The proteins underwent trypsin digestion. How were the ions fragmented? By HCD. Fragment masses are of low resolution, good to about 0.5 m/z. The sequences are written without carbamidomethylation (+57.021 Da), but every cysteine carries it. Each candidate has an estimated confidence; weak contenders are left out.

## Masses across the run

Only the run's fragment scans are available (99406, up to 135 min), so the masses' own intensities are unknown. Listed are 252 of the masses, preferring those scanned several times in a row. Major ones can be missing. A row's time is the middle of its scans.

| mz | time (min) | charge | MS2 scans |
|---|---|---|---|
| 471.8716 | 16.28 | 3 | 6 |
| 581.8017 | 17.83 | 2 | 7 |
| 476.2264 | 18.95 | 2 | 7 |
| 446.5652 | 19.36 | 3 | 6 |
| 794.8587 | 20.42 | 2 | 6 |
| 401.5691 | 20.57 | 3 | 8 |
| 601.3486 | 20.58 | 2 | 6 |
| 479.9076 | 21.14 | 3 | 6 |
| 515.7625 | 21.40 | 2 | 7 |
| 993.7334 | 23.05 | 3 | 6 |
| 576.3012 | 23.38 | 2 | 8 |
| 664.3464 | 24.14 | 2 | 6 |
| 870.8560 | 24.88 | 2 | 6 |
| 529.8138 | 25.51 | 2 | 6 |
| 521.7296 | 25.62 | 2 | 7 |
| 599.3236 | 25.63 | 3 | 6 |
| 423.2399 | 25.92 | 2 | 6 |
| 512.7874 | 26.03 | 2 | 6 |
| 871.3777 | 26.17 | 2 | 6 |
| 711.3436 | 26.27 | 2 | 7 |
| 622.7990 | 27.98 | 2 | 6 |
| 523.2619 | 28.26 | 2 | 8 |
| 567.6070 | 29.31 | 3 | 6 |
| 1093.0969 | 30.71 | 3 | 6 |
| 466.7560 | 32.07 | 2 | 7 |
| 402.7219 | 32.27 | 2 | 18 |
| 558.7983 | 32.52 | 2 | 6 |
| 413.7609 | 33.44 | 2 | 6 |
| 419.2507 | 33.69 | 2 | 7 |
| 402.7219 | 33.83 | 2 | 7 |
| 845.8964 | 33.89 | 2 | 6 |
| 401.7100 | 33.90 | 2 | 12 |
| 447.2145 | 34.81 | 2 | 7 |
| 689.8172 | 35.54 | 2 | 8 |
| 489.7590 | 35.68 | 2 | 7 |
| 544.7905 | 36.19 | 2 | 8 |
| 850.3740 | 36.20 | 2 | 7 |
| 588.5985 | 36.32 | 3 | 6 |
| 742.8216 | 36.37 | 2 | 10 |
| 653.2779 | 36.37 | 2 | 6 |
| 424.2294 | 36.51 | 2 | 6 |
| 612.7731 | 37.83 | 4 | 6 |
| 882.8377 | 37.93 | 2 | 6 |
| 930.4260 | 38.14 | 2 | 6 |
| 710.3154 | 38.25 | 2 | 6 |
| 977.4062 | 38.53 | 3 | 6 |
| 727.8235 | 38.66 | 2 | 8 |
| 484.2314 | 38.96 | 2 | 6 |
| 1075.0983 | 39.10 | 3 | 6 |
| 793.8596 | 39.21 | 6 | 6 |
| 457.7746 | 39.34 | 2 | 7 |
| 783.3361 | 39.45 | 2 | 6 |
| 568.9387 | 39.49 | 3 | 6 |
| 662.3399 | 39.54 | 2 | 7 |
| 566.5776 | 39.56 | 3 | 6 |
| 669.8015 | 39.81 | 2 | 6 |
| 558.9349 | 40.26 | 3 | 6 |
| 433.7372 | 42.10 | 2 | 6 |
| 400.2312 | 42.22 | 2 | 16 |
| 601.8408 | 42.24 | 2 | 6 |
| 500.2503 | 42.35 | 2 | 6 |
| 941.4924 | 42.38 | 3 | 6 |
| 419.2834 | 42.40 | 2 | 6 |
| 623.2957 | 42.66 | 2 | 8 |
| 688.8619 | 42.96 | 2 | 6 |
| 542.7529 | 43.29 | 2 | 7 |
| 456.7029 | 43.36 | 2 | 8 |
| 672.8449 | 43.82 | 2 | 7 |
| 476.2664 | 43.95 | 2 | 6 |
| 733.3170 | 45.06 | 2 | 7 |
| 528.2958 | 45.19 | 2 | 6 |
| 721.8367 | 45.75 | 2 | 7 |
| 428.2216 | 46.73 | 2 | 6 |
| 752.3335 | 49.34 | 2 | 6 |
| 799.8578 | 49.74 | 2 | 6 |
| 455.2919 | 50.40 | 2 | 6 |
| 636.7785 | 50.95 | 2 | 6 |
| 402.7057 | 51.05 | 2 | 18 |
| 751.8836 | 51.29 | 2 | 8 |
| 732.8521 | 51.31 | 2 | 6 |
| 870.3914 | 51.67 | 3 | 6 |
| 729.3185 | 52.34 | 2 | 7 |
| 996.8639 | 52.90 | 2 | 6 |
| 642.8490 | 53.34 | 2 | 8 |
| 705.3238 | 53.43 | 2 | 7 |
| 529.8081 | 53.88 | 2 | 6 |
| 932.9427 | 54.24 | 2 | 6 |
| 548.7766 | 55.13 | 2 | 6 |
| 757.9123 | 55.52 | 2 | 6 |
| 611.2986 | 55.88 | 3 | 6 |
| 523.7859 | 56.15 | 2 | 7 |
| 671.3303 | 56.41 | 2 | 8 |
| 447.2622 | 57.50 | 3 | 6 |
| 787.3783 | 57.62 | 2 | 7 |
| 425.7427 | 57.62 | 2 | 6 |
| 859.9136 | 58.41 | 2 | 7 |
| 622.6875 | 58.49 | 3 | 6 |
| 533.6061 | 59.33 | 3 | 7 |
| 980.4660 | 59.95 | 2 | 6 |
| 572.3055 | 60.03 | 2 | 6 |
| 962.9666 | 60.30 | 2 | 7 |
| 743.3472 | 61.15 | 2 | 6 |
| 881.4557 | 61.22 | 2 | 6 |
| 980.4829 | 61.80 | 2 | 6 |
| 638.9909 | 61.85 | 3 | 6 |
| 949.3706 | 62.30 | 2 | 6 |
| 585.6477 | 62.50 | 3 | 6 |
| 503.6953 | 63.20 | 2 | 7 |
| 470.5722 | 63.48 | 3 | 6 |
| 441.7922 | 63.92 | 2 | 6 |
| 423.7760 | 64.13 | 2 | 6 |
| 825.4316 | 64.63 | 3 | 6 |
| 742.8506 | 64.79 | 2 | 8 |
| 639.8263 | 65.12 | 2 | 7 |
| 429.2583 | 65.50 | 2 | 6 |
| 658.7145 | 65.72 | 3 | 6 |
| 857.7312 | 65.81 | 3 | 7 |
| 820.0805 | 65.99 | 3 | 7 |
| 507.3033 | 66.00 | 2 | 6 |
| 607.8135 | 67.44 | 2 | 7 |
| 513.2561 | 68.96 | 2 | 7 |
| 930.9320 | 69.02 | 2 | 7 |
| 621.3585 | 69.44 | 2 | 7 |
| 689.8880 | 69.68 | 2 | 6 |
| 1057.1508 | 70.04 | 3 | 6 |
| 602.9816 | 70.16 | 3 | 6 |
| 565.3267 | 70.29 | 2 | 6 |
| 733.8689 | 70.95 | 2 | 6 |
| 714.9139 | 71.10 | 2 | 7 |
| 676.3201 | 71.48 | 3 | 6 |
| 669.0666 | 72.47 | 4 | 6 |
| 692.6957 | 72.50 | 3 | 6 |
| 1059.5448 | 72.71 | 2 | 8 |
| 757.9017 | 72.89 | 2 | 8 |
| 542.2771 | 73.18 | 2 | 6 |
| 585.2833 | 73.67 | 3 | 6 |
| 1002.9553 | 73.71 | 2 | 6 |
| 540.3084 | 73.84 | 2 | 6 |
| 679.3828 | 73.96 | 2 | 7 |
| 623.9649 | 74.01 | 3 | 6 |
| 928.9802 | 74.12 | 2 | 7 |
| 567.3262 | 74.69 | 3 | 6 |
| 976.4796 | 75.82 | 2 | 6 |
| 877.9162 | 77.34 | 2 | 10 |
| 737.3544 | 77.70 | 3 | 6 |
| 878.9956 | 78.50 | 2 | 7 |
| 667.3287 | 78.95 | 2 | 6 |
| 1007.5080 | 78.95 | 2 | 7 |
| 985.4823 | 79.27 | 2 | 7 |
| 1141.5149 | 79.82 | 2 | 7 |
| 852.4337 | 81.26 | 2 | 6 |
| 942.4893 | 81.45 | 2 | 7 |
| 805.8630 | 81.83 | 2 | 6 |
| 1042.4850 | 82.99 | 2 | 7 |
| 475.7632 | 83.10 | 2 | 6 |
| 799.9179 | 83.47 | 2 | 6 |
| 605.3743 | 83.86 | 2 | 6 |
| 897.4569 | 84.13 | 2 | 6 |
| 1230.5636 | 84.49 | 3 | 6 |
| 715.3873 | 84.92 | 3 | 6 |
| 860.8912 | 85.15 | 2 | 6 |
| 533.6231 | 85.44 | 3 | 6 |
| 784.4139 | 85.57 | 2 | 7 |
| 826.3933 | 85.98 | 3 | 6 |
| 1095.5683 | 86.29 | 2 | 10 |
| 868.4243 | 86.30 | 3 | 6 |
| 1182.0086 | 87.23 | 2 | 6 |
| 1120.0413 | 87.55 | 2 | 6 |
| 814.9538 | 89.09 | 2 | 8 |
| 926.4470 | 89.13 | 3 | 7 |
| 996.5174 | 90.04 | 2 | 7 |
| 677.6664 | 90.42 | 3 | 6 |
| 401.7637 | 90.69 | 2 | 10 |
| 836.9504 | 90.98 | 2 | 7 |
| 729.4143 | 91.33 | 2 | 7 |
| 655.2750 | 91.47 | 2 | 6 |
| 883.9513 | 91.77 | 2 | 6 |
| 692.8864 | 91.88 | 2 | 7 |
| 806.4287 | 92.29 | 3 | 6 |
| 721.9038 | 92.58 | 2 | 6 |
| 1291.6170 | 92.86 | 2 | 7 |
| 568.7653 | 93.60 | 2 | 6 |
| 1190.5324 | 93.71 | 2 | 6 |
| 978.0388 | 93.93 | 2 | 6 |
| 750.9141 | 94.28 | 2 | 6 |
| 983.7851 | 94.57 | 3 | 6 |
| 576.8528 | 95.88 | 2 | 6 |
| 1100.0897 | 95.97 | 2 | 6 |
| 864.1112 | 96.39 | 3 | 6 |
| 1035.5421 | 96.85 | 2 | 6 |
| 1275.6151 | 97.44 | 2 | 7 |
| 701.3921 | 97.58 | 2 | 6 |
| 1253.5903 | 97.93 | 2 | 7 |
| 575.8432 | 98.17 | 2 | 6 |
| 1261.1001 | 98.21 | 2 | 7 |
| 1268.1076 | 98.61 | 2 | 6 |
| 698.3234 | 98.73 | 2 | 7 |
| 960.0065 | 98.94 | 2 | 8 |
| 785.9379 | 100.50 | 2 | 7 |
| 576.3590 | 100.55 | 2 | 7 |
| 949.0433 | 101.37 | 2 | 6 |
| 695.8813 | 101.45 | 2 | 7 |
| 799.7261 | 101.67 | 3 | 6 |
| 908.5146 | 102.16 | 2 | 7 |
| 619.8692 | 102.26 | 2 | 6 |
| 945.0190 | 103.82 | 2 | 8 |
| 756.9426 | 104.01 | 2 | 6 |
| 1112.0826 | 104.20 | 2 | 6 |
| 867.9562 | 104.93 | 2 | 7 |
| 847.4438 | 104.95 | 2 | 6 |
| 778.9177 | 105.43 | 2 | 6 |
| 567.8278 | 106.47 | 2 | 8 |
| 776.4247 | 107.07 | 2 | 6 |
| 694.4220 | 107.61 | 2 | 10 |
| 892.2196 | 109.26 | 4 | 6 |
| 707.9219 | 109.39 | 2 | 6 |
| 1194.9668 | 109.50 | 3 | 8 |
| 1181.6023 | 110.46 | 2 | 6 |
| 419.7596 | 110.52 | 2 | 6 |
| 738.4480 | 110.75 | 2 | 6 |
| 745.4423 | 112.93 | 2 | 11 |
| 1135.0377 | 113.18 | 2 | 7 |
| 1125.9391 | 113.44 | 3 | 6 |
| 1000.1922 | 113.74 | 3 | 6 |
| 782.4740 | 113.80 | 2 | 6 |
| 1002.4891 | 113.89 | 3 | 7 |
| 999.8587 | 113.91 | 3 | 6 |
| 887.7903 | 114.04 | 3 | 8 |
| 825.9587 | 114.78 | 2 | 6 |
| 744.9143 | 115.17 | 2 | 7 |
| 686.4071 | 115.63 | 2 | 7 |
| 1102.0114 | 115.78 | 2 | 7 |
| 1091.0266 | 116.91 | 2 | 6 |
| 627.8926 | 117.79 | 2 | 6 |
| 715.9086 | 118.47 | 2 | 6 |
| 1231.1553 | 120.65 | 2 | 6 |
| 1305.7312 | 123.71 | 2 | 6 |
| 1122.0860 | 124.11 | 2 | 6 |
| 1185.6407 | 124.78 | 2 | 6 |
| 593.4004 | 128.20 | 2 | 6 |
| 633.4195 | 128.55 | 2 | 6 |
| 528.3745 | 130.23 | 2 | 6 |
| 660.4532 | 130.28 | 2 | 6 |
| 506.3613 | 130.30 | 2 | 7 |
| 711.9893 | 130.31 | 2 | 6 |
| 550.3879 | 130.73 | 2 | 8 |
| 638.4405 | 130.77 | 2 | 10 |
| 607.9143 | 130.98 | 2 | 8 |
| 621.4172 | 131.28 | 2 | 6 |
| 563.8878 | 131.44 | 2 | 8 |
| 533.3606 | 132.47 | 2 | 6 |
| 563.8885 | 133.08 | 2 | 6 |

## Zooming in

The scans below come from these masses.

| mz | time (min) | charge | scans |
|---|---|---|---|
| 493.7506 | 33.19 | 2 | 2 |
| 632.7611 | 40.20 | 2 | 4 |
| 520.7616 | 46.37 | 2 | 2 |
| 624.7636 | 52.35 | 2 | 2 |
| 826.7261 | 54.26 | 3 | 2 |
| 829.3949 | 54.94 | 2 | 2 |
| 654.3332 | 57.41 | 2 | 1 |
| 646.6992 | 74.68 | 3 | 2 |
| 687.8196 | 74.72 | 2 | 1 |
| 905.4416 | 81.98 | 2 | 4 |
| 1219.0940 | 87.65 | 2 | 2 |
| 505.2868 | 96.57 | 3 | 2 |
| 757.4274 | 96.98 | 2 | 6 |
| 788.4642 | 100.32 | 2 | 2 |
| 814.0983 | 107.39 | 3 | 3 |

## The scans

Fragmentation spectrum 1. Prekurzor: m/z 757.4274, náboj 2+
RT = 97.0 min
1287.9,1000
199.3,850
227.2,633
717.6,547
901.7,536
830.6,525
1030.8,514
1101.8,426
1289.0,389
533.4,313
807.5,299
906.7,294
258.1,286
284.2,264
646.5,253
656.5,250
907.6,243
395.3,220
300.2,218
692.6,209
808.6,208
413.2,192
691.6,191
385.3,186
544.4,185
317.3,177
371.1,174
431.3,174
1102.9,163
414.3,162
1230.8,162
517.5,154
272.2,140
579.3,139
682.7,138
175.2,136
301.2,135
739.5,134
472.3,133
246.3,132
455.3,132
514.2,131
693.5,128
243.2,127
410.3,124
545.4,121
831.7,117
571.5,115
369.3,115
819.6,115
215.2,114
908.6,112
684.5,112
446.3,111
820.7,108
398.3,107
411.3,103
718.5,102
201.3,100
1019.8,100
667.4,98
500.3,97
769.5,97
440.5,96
Matches:
1. LLGEAEALAISEGLK: 99%
Assigned peaks:
* 317.3 = y_3
* 446.3 = y_4
* 533.4 = y_5
* 646.5 = y_6
* 717.6 = y_7
* 830.6 = y_8
* 901.7 = y_9
* 1030.8 = y_10
* 1101.8 = y_11
* 1230.8 = y_12
* 1287.9 = y_13
* 227.2 = b_2
* 284.2 = b_3
* 413.2 = b_4
* 684.5 = b_7
* 243.2 = y_2-NH3
* 395.3 = b_4-H2O
* 199.3 = a_2
* 385.3 = a_4
* 718.5 = y_7 iso1
* 831.7 = y_8 iso1
* 1102.9 = y_11 iso1
* 1289.0 = y_13 iso1

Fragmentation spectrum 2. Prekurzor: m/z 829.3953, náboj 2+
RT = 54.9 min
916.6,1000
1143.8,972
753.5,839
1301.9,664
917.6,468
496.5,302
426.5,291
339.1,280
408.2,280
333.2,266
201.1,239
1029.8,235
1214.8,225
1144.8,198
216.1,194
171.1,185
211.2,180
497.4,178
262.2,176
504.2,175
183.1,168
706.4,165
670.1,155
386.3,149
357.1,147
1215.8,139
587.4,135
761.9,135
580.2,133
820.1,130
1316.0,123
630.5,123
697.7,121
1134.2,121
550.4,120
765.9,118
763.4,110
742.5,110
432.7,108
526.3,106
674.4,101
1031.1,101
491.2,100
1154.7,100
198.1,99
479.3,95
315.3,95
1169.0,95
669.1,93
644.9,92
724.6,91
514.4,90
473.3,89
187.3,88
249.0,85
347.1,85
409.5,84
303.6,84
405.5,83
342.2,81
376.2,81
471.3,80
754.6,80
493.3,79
Matches:
1. EVQSANLYGAEYASR: 99%
Assigned peaks:
* 262.2 = y_2
* 333.2 = y_3
* 496.5 = y_4
* 753.5 = y_7
* 916.6 = y_8
* 1029.8 = y_9
* 1143.8 = y_10
* 1214.8 = y_11
* 1301.9 = y_12
* 742.5 = b_7
* 211.2 = b_2-H2O
* 426.5 = b_4-H2O
* 724.6 = b_7-H2O
* 201.1 = a_2
* 754.6 = y_7 iso1
* 917.6 = y_8 iso1
* 1215.8 = y_11 iso1

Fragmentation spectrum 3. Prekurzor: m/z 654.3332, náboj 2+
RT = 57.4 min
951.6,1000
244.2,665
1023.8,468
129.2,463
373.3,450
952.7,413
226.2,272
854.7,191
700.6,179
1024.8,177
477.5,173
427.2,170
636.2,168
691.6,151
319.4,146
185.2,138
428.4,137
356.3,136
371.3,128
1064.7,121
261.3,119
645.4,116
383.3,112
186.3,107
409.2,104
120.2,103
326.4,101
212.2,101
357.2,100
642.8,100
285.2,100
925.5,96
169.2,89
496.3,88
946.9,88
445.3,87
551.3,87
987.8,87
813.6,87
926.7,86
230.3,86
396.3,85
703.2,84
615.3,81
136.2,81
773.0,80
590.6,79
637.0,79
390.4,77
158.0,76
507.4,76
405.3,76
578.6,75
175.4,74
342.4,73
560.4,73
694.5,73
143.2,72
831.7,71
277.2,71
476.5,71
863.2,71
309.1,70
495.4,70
Matches:
1. ENIPYTLSASGR: 99%
Assigned peaks:
* 175.4 = y_1
* 319.4 = y_3
* 390.4 = y_4
* 477.5 = y_5
* 590.6 = y_6
* 691.6 = y_7
* 854.7 = y_8
* 951.6 = y_9
* 476.5 = y_9 2+
* 1064.7 = y_10
* 244.2 = b_2
* 831.7 = b_7
* 373.3 = y_4-NH3
* 226.2 = b_2-H2O
* 813.6 = b_7-H2O
* 645.4 = prec-H2O 2+
* 136.2 = imm Y
* 952.7 = y_9 iso1

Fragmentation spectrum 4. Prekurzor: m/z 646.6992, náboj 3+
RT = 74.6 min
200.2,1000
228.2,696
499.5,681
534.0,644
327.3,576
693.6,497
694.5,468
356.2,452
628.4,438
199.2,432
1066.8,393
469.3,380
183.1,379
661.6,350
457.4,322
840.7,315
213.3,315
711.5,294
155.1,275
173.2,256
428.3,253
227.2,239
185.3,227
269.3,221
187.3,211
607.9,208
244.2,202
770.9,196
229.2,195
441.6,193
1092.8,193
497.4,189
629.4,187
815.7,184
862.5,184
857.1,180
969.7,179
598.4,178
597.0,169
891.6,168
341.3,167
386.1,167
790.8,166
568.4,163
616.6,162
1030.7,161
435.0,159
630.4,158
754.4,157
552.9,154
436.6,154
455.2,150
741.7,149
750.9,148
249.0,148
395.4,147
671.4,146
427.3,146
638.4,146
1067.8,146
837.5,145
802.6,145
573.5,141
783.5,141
Matches:
1. NIVILPGVTM(ox)NVDVGRPK: 99%
Assigned peaks:
* 244.2 = y_2
* 457.4 = y_4
* 671.4 = y_6
* 616.6 = y_11 2+
* 693.6 = y_13 2+
* 228.2 = b_2
* 327.3 = b_3
* 227.2 = y_2-NH3
* 200.2 = a_2

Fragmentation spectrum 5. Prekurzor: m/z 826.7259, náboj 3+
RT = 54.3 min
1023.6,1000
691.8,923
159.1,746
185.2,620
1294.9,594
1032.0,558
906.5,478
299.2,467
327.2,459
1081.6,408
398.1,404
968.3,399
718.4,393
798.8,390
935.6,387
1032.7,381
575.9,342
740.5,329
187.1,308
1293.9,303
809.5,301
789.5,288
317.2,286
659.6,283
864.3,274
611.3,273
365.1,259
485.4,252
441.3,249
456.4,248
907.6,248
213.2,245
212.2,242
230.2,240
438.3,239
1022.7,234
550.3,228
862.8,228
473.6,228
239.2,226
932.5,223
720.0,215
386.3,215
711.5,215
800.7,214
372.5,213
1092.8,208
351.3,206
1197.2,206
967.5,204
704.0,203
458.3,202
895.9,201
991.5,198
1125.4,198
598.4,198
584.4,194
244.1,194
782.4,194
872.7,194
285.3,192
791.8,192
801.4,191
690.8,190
Matches:
1. SAASVQGSLVM(ox)HPINEYGSEEQK isolated at M+1: 80%
2. SAASVQGSLVM(ox)HPIN(deam)EYGSEEQK: 10%
Assigned peaks, taking the likeliest candidate:
* 485.4 = y_8 2+
* 789.5 = y_13 2+
* 967.5 = y_17 2+
* 1032.0 = y_18 2+
* 159.1 = b_2
* 230.2 = b_3
* 317.2 = b_4
* 801.4 = b_9
* 386.3 = y_3-H2O
* 1022.7 = y_18-H2O 2+
* 212.2 = b_3-H2O
* 299.2 = b_4-H2O

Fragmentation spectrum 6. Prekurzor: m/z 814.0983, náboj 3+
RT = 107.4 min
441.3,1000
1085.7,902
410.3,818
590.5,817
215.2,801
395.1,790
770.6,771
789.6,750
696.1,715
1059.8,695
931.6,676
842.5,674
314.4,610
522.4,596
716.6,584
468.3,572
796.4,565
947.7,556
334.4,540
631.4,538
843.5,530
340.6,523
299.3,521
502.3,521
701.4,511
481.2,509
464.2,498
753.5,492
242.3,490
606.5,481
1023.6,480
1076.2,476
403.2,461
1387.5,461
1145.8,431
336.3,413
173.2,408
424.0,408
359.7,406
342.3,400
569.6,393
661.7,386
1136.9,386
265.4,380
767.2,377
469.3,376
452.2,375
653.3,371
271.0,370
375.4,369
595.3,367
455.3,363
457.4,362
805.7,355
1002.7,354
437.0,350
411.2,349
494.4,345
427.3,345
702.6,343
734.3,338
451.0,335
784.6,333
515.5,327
Matches:
1. TLATPDLQAATQAVGAAAQAGLSSAR: 90%
Assigned peaks:
* 590.5 = y_6
* 661.7 = y_7
* 789.6 = y_8
* 931.6 = y_10
* 1002.7 = y_11
* 1059.8 = y_12
* 215.2 = b_2

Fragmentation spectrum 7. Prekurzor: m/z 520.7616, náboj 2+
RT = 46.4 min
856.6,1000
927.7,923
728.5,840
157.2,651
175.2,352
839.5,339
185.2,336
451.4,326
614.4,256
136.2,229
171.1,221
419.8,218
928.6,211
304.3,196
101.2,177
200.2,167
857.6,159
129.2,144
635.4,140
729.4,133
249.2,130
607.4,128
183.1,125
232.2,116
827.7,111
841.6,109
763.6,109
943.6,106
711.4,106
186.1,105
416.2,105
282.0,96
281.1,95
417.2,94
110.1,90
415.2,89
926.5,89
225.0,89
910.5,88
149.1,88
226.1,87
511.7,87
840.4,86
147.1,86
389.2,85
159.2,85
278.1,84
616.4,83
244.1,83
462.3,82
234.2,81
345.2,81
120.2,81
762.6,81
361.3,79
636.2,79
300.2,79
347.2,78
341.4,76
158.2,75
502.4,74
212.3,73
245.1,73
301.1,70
Matches:
1. IAQNYFER: 99%
Assigned peaks:
* 175.2 = y_1
* 304.3 = y_2
* 451.4 = y_3
* 614.4 = y_4
* 728.5 = y_5
* 856.6 = y_6
* 927.7 = y_7
* 185.2 = b_2
* 711.4 = y_5-NH3
* 839.5 = y_6-NH3
* 157.2 = a_2 or y_1-H2O
* 120.2 = imm F
* 136.2 = imm Y
* 729.4 = y_5 iso1
* 840.4 = y_6-NH3 iso1
* 857.6 = y_6 iso1
* 928.6 = y_7 iso1

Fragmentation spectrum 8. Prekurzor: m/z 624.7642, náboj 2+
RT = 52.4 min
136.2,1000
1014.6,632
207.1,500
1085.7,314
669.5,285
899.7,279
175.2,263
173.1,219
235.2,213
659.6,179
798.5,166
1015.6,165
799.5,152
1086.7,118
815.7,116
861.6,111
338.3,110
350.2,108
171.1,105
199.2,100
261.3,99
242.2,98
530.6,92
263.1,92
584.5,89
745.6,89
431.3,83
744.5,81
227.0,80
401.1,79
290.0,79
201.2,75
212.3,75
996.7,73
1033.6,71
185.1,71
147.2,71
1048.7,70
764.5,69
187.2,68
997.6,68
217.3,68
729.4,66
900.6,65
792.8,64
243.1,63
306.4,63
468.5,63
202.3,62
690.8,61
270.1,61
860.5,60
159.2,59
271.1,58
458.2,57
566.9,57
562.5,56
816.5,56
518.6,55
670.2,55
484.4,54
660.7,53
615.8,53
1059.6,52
Matches:
1. YADTESEFMR: 99%
Assigned peaks:
* 175.2 = y_1
* 306.4 = y_2
* 669.5 = y_5
* 798.5 = y_6
* 899.7 = y_7
* 1014.6 = y_8
* 1085.7 = y_9
* 235.2 = b_2
* 350.2 = b_3
* 217.3 = b_2-H2O
* 207.1 = a_2
* 900.6 = y_7 iso1
* 1015.6 = y_8 iso1
* 1086.7 = y_9 iso1

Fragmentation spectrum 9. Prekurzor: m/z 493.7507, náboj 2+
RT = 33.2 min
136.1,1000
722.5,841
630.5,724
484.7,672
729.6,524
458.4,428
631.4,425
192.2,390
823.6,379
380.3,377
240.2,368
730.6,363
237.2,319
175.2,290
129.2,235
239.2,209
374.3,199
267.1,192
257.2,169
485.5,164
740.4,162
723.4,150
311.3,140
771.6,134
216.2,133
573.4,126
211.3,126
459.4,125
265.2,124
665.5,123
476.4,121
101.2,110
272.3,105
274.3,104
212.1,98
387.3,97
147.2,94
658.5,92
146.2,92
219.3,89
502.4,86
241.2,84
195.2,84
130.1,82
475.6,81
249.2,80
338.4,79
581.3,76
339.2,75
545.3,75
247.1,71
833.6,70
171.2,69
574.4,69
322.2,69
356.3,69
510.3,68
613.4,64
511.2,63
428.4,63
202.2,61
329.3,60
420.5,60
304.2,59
Matches:
1. YTGYQGGLK: 99%
Assigned peaks:
* 147.2 = y_1
* 374.3 = y_4
* 502.4 = y_5
* 665.5 = y_6
* 722.5 = y_7
* 823.6 = y_8
* 265.2 = b_2
* 322.2 = b_3
* 613.4 = b_5
* 129.2 = y_1-H2O
* 247.1 = b_2-H2O
* 304.2 = b_3-H2O
* 237.2 = a_2
* 484.7 = prec-H2O 2+
* 723.4 = y_7 iso1

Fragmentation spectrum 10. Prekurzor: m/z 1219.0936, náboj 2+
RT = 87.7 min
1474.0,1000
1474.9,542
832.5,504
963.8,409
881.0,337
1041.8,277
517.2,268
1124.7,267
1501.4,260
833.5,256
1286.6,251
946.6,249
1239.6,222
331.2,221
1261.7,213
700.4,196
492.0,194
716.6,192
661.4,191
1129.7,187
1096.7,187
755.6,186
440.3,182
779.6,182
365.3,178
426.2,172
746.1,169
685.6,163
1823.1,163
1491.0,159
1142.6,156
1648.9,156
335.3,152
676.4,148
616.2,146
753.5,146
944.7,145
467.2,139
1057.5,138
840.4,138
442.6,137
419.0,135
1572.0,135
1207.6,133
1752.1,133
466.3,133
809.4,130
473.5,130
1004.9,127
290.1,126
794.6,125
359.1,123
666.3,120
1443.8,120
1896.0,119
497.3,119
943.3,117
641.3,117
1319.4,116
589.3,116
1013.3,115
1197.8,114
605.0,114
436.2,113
Matches:
1. TSAQNIAYNPDTGVTAPFANLDR isolated at M+1: 40%
2. none of these: 60%
Assigned peaks:
* 290.1 = y_2
* 517.2 = y_4
* 832.5 = y_7
* 1261.7 = y_12
* 1474.0 = y_14
* 794.6 = y_15 2+
* 1124.7 = y_21 2+
* 963.8 = b_9
* 1142.6 = y_11-H2O
* 946.6 = b_9-NH3
* 833.5 = y_7 iso1
* 1474.9 = y_14 iso1

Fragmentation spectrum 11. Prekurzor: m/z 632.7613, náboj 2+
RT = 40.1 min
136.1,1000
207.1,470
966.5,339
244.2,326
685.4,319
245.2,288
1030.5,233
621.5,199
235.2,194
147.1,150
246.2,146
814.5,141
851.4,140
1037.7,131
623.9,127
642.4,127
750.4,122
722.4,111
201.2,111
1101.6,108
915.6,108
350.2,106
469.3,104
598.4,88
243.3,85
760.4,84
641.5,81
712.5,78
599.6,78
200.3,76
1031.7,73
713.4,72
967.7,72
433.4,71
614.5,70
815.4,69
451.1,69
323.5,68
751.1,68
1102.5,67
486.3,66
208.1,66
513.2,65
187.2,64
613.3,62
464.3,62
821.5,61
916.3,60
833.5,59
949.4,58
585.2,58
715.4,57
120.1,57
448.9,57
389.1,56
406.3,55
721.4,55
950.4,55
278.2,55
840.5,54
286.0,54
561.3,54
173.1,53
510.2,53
Relative to scan 8, this peptide measures about 15.99 Da heavier. The peaks in common include scan 8's b_2 and b_3. Shifted by that mass: that scan's y_5 to 685.4, y_6 to 814.5, y_7 to 915.6, y_8 to 1030.5, y_9 to 1101.6.
Matches:
1. YADTESEFM(ox)R: 99%
Assigned peaks:
* 469.3 = y_3
* 598.4 = y_4
* 685.4 = y_5
* 814.5 = y_6
* 915.6 = y_7
* 1030.5 = y_8
* 1101.6 = y_9
* 235.2 = b_2
* 350.2 = b_3
* 207.1 = a_2
* 623.9 = prec-H2O 2+
* 120.1 = imm F
* 815.4 = y_6 iso1
* 1031.7 = y_8 iso1
* 1102.5 = y_9 iso1

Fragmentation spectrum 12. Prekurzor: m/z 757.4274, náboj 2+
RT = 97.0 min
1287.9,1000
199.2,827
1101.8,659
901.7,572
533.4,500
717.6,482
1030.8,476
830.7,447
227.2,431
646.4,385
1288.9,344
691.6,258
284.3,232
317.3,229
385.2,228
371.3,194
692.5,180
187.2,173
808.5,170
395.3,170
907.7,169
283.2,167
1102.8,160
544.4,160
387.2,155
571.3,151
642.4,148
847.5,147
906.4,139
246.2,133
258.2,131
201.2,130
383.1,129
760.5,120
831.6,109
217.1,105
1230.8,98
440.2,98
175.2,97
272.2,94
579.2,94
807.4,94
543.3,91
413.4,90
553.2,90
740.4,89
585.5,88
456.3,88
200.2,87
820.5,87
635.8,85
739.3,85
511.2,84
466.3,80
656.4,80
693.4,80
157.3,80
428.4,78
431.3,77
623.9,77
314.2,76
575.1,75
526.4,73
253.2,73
The same precursor as scan 1 and at about the same time. Recurring here: scan 1's y_6, y_7, y_8, y_9, y_10, y_11, y_12 and y_13.
Matches:
1. LLGEAEALAISEGLK: 99%
Assigned peaks:
* 317.3 = y_3
* 533.4 = y_5
* 646.4 = y_6
* 717.6 = y_7
* 830.7 = y_8
* 901.7 = y_9
* 1030.8 = y_10
* 1101.8 = y_11
* 1230.8 = y_12
* 1287.9 = y_13
* 227.2 = b_2
* 284.3 = b_3
* 413.4 = b_4
* 428.4 = y_4-H2O
* 395.3 = b_4-H2O
* 466.3 = b_5-H2O
* 199.2 = a_2
* 385.2 = a_4
* 456.3 = a_5
* 585.5 = a_6
* 831.6 = y_8 iso1
* 1102.8 = y_11 iso1
* 1288.9 = y_13 iso1

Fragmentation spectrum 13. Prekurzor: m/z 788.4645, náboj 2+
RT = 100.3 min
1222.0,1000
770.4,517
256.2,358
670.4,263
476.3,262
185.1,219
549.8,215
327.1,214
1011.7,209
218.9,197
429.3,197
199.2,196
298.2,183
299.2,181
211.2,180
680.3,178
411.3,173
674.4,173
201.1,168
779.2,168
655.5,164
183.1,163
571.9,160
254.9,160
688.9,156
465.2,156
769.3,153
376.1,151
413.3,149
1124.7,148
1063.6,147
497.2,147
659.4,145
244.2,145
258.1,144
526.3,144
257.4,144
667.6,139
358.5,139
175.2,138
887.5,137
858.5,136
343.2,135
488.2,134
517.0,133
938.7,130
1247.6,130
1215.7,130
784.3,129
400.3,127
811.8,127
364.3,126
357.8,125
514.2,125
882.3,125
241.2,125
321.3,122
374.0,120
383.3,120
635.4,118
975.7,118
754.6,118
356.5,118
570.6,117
Matches:
1. AALVPLADAVIAAGAPR: 99%
Assigned peaks:
* 175.2 = y_1
* 343.2 = y_3
* 400.3 = y_4
* 655.5 = y_7
* 754.6 = y_8
* 413.3 = y_9 2+
* 1011.7 = y_11
* 1124.7 = y_12
* 1222.0 = y_13
* 256.2 = b_3
* 383.3 = y_4-NH3
* 1215.7 = b_14-H2O

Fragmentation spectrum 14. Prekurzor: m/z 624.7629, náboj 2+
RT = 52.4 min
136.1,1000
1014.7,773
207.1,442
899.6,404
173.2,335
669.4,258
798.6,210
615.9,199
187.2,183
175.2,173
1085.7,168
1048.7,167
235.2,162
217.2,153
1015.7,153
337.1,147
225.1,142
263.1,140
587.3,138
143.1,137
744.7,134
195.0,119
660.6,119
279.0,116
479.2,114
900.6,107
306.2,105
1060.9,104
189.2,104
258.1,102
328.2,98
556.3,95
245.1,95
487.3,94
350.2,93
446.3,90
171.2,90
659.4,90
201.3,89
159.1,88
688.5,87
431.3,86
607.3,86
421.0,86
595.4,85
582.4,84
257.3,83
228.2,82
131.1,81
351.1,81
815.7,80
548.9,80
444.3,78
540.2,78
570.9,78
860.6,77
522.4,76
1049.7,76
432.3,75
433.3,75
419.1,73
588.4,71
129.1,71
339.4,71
The same precursor as scan 8 and at about the same time. Recurring here: that scan's b_3, y_1, y_2, y_5, y_6, y_7, y_8 and y_9.
Matches:
1. YADTESEFMR: 99%
Assigned peaks:
* 175.2 = y_1
* 306.2 = y_2
* 582.4 = y_4
* 669.4 = y_5
* 798.6 = y_6
* 899.6 = y_7
* 1014.7 = y_8
* 1085.7 = y_9
* 235.2 = b_2
* 350.2 = b_3
* 217.2 = b_2-H2O
* 207.1 = a_2
* 615.9 = prec-H2O 2+
* 900.6 = y_7 iso1
* 1015.7 = y_8 iso1

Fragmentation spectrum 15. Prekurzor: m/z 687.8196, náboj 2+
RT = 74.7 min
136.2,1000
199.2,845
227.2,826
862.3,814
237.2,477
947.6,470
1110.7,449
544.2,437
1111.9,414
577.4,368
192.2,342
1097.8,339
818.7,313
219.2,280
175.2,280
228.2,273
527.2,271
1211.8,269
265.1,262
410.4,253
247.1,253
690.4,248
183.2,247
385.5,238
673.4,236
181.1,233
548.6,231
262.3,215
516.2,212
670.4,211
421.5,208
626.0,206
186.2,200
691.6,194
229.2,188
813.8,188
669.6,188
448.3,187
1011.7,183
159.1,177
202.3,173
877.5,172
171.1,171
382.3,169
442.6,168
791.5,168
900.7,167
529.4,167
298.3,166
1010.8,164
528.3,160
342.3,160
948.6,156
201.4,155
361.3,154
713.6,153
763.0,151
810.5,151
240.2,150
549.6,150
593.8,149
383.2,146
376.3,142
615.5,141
Matches:
1. YTYEQLESWR: 99%
Assigned peaks:
* 175.2 = y_1
* 361.3 = y_2
* 448.3 = y_3
* 577.4 = y_4
* 690.4 = y_5
* 818.7 = y_6
* 947.6 = y_7
* 1110.7 = y_8
* 1211.8 = y_9
* 265.1 = b_2
* 673.4 = y_5-NH3
* 247.1 = b_2-H2O
* 410.4 = b_3-H2O
* 237.2 = a_2
* 529.4 = a_4
* 159.1 = imm W
* 948.6 = y_7 iso1

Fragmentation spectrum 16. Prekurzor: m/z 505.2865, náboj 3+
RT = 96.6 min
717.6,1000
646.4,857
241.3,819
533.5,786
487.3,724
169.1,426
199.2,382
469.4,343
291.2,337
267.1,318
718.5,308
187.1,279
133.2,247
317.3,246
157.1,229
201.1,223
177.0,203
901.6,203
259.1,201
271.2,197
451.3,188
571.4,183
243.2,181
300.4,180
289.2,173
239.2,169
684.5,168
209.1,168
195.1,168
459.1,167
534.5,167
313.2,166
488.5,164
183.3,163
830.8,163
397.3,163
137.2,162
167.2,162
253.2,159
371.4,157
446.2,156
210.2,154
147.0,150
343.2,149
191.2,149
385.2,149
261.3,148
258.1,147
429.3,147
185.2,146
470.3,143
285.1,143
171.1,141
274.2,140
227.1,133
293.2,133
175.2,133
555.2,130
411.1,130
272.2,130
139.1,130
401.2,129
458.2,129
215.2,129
Same neutral mass as scan 1, in a different charge state and at about the same time. Recurring here: scan 1's b_2, y_3, y_4, y_5, y_6, y_7 and y_9.
Matches:
1. LLGEAEALAISEGLK: 99%
Assigned peaks:
* 317.3 = y_3
* 446.2 = y_4
* 533.5 = y_5
* 646.4 = y_6
* 717.6 = y_7
* 901.6 = y_9
* 451.3 = y_9 2+
* 227.1 = b_2
* 429.3 = y_4-NH3
* 199.2 = a_2
* 684.5 = b_14 2+ or b_7
* 534.5 = y_5 iso1
* 718.5 = y_7 iso1

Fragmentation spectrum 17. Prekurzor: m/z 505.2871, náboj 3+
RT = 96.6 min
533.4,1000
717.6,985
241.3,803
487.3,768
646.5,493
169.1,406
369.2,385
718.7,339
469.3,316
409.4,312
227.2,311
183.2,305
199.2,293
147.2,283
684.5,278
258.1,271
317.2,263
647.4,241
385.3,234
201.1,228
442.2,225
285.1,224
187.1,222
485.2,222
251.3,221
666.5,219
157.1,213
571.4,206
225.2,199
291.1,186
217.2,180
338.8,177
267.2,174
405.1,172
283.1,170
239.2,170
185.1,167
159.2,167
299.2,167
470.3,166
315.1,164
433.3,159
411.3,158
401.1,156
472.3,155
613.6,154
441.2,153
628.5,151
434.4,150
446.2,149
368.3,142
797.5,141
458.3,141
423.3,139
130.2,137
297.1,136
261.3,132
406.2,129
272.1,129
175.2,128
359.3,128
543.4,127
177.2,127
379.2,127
Same neutral mass as scan 1, in a different charge state and at about the same time. The peaks in common include that scan's b_2, y_3, y_4, y_5, y_6 and y_7.
Matches:
1. LLGEAEALAISEGLK: 99%
Assigned peaks:
* 147.2 = y_1
* 317.2 = y_3
* 446.2 = y_4
* 533.4 = y_5
* 646.5 = y_6
* 717.6 = y_7
* 359.3 = y_7 2+
* 227.2 = b_2
* 797.5 = b_8
* 199.2 = a_2
* 684.5 = b_7 or b_14 2+
* 647.4 = y_6 iso1
* 718.7 = y_7 iso1

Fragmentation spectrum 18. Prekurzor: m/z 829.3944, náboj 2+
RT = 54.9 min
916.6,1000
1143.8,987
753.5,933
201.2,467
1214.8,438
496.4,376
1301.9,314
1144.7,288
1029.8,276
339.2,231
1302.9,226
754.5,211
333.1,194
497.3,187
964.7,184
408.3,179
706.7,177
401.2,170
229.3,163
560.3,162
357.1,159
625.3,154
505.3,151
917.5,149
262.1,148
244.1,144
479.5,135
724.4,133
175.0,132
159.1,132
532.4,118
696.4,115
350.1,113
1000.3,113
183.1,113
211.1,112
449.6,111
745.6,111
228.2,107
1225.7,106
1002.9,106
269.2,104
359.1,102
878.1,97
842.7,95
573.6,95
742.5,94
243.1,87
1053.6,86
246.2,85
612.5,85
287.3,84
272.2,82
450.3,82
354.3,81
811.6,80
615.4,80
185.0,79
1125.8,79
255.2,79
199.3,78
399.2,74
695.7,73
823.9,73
Same precursor as scan 2 and at about the same time. The peaks in common include scan 2's y_3, y_4, y_7, y_8, y_9, y_10, y_11 and y_12.
Matches:
1. EVQSANLYGAEYASR: 99%
Assigned peaks:
* 175.0 = y_1
* 262.1 = y_2
* 333.1 = y_3
* 496.4 = y_4
* 625.3 = y_5
* 696.4 = y_6
* 753.5 = y_7
* 916.6 = y_8
* 1029.8 = y_9
* 1143.8 = y_10
* 1214.8 = y_11
* 1301.9 = y_12
* 229.3 = b_2
* 357.1 = b_3
* 742.5 = b_7
* 1125.8 = y_10-H2O
* 211.1 = b_2-H2O
* 339.2 = b_3-H2O
* 612.5 = b_6-NH3
* 724.4 = b_7-H2O
* 201.2 = a_2
* 754.5 = y_7 iso1
* 917.5 = y_8 iso1
* 1302.9 = y_12 iso1

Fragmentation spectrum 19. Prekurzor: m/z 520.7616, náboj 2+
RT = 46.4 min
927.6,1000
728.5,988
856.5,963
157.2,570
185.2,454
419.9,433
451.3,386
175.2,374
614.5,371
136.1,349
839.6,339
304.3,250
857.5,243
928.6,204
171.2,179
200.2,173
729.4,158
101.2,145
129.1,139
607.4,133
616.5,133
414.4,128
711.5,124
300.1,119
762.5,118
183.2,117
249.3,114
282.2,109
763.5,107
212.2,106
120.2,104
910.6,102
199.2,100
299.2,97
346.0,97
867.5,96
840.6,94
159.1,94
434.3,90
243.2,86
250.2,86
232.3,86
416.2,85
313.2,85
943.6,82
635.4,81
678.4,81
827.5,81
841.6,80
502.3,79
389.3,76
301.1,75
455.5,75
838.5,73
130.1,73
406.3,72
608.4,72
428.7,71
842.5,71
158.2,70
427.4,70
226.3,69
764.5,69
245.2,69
Same precursor as scan 7 and at about the same time. Shared peaks include scan 7's b_2, y_1, y_2, y_3, y_4, y_5, y_6 and y_7.
Matches:
1. IAQNYFER: 99%
Assigned peaks:
* 175.2 = y_1
* 304.3 = y_2
* 451.3 = y_3
* 614.5 = y_4
* 728.5 = y_5
* 856.5 = y_6
* 428.7 = y_6 2+
* 927.6 = y_7
* 185.2 = b_2
* 313.2 = b_3
* 427.4 = b_4
* 434.3 = y_3-NH3
* 455.5 = y_7-H2O 2+
* 157.2 = a_2 or y_1-H2O
* 120.2 = imm F
* 136.1 = imm Y
* 729.4 = y_5 iso1
* 857.5 = y_6 iso1
* 928.6 = y_7 iso1

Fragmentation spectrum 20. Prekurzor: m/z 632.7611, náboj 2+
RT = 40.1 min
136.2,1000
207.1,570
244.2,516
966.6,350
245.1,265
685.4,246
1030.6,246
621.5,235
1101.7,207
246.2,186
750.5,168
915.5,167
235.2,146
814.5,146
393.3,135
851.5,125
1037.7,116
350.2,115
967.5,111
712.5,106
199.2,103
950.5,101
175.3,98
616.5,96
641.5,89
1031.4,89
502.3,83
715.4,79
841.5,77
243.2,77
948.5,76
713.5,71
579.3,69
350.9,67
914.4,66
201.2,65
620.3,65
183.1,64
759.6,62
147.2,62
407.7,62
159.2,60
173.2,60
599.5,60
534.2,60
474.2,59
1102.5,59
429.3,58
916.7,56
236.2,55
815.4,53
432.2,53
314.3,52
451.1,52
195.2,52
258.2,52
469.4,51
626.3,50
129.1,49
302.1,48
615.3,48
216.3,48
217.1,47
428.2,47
The same precursor as scan 11 and at about the same time. The peaks in common include scan 11's b_2, b_3, y_3, y_5, y_6, y_7, y_8 and y_9.
Matches:
1. YADTESEFM(ox)R: 99%
Assigned peaks:
* 175.3 = y_1
* 469.4 = y_3
* 685.4 = y_5
* 814.5 = y_6
* 915.5 = y_7
* 1030.6 = y_8
* 1101.7 = y_9
* 235.2 = b_2
* 350.2 = b_3
* 207.1 = a_2
* 815.4 = y_6 iso1
* 1031.4 = y_8 iso1
* 1102.5 = y_9 iso1

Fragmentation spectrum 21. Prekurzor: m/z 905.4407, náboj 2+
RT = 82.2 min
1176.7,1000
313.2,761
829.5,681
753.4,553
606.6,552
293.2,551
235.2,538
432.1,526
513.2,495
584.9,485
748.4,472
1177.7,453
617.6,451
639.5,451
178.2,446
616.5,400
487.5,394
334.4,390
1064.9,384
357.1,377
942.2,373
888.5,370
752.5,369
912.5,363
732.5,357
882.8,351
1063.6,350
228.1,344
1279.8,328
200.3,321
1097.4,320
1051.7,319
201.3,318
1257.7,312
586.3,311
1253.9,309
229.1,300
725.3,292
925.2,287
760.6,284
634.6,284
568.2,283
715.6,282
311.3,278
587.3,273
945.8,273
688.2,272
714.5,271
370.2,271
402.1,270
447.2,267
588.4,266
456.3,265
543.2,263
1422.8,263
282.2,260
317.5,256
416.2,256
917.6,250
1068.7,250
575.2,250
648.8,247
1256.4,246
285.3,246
Matches:
1. TGTQFVLFSPDGQDAAR: 99%
Assigned peaks:
* 317.5 = y_3
* 732.5 = y_7
* 829.5 = y_8
* 1063.6 = y_10
* 1176.7 = y_11
* 1422.8 = y_13
* 634.6 = b_6
* 714.5 = y_7-H2O
* 370.2 = b_4-H2O
* 616.5 = b_6-H2O
* 1177.7 = y_11 iso1

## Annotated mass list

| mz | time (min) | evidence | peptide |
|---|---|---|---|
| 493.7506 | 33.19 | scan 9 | YTGYQGGLK |
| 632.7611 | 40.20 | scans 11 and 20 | YADTESEFM(ox)R |
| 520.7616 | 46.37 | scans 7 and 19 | IAQNYFER |
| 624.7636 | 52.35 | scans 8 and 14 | YADTESEFMR |
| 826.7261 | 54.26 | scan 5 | SAASVQGSLVM(ox)HPINEYGSEEQK isolated at M+1 (uncertain) |
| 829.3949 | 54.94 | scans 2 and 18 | EVQSANLYGAEYASR |
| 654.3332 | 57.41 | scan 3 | ENIPYTLSASGR |
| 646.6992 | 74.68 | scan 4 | NIVILPGVTM(ox)NVDVGRPK |
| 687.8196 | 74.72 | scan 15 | YTYEQLESWR |
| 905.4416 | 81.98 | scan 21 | TGTQFVLFSPDGQDAAR |
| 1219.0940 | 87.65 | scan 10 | TSAQNIAYNPDTGVTAPFANLDR isolated at M+1 (only a guess) |
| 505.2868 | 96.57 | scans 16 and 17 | LLGEAEALAISEGLK |
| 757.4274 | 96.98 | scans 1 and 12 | LLGEAEALAISEGLK |
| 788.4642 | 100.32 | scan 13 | AALVPLADAVIAAGAPR |
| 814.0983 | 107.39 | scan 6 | TLATPDLQAATQAVGAAAQAGLSSAR |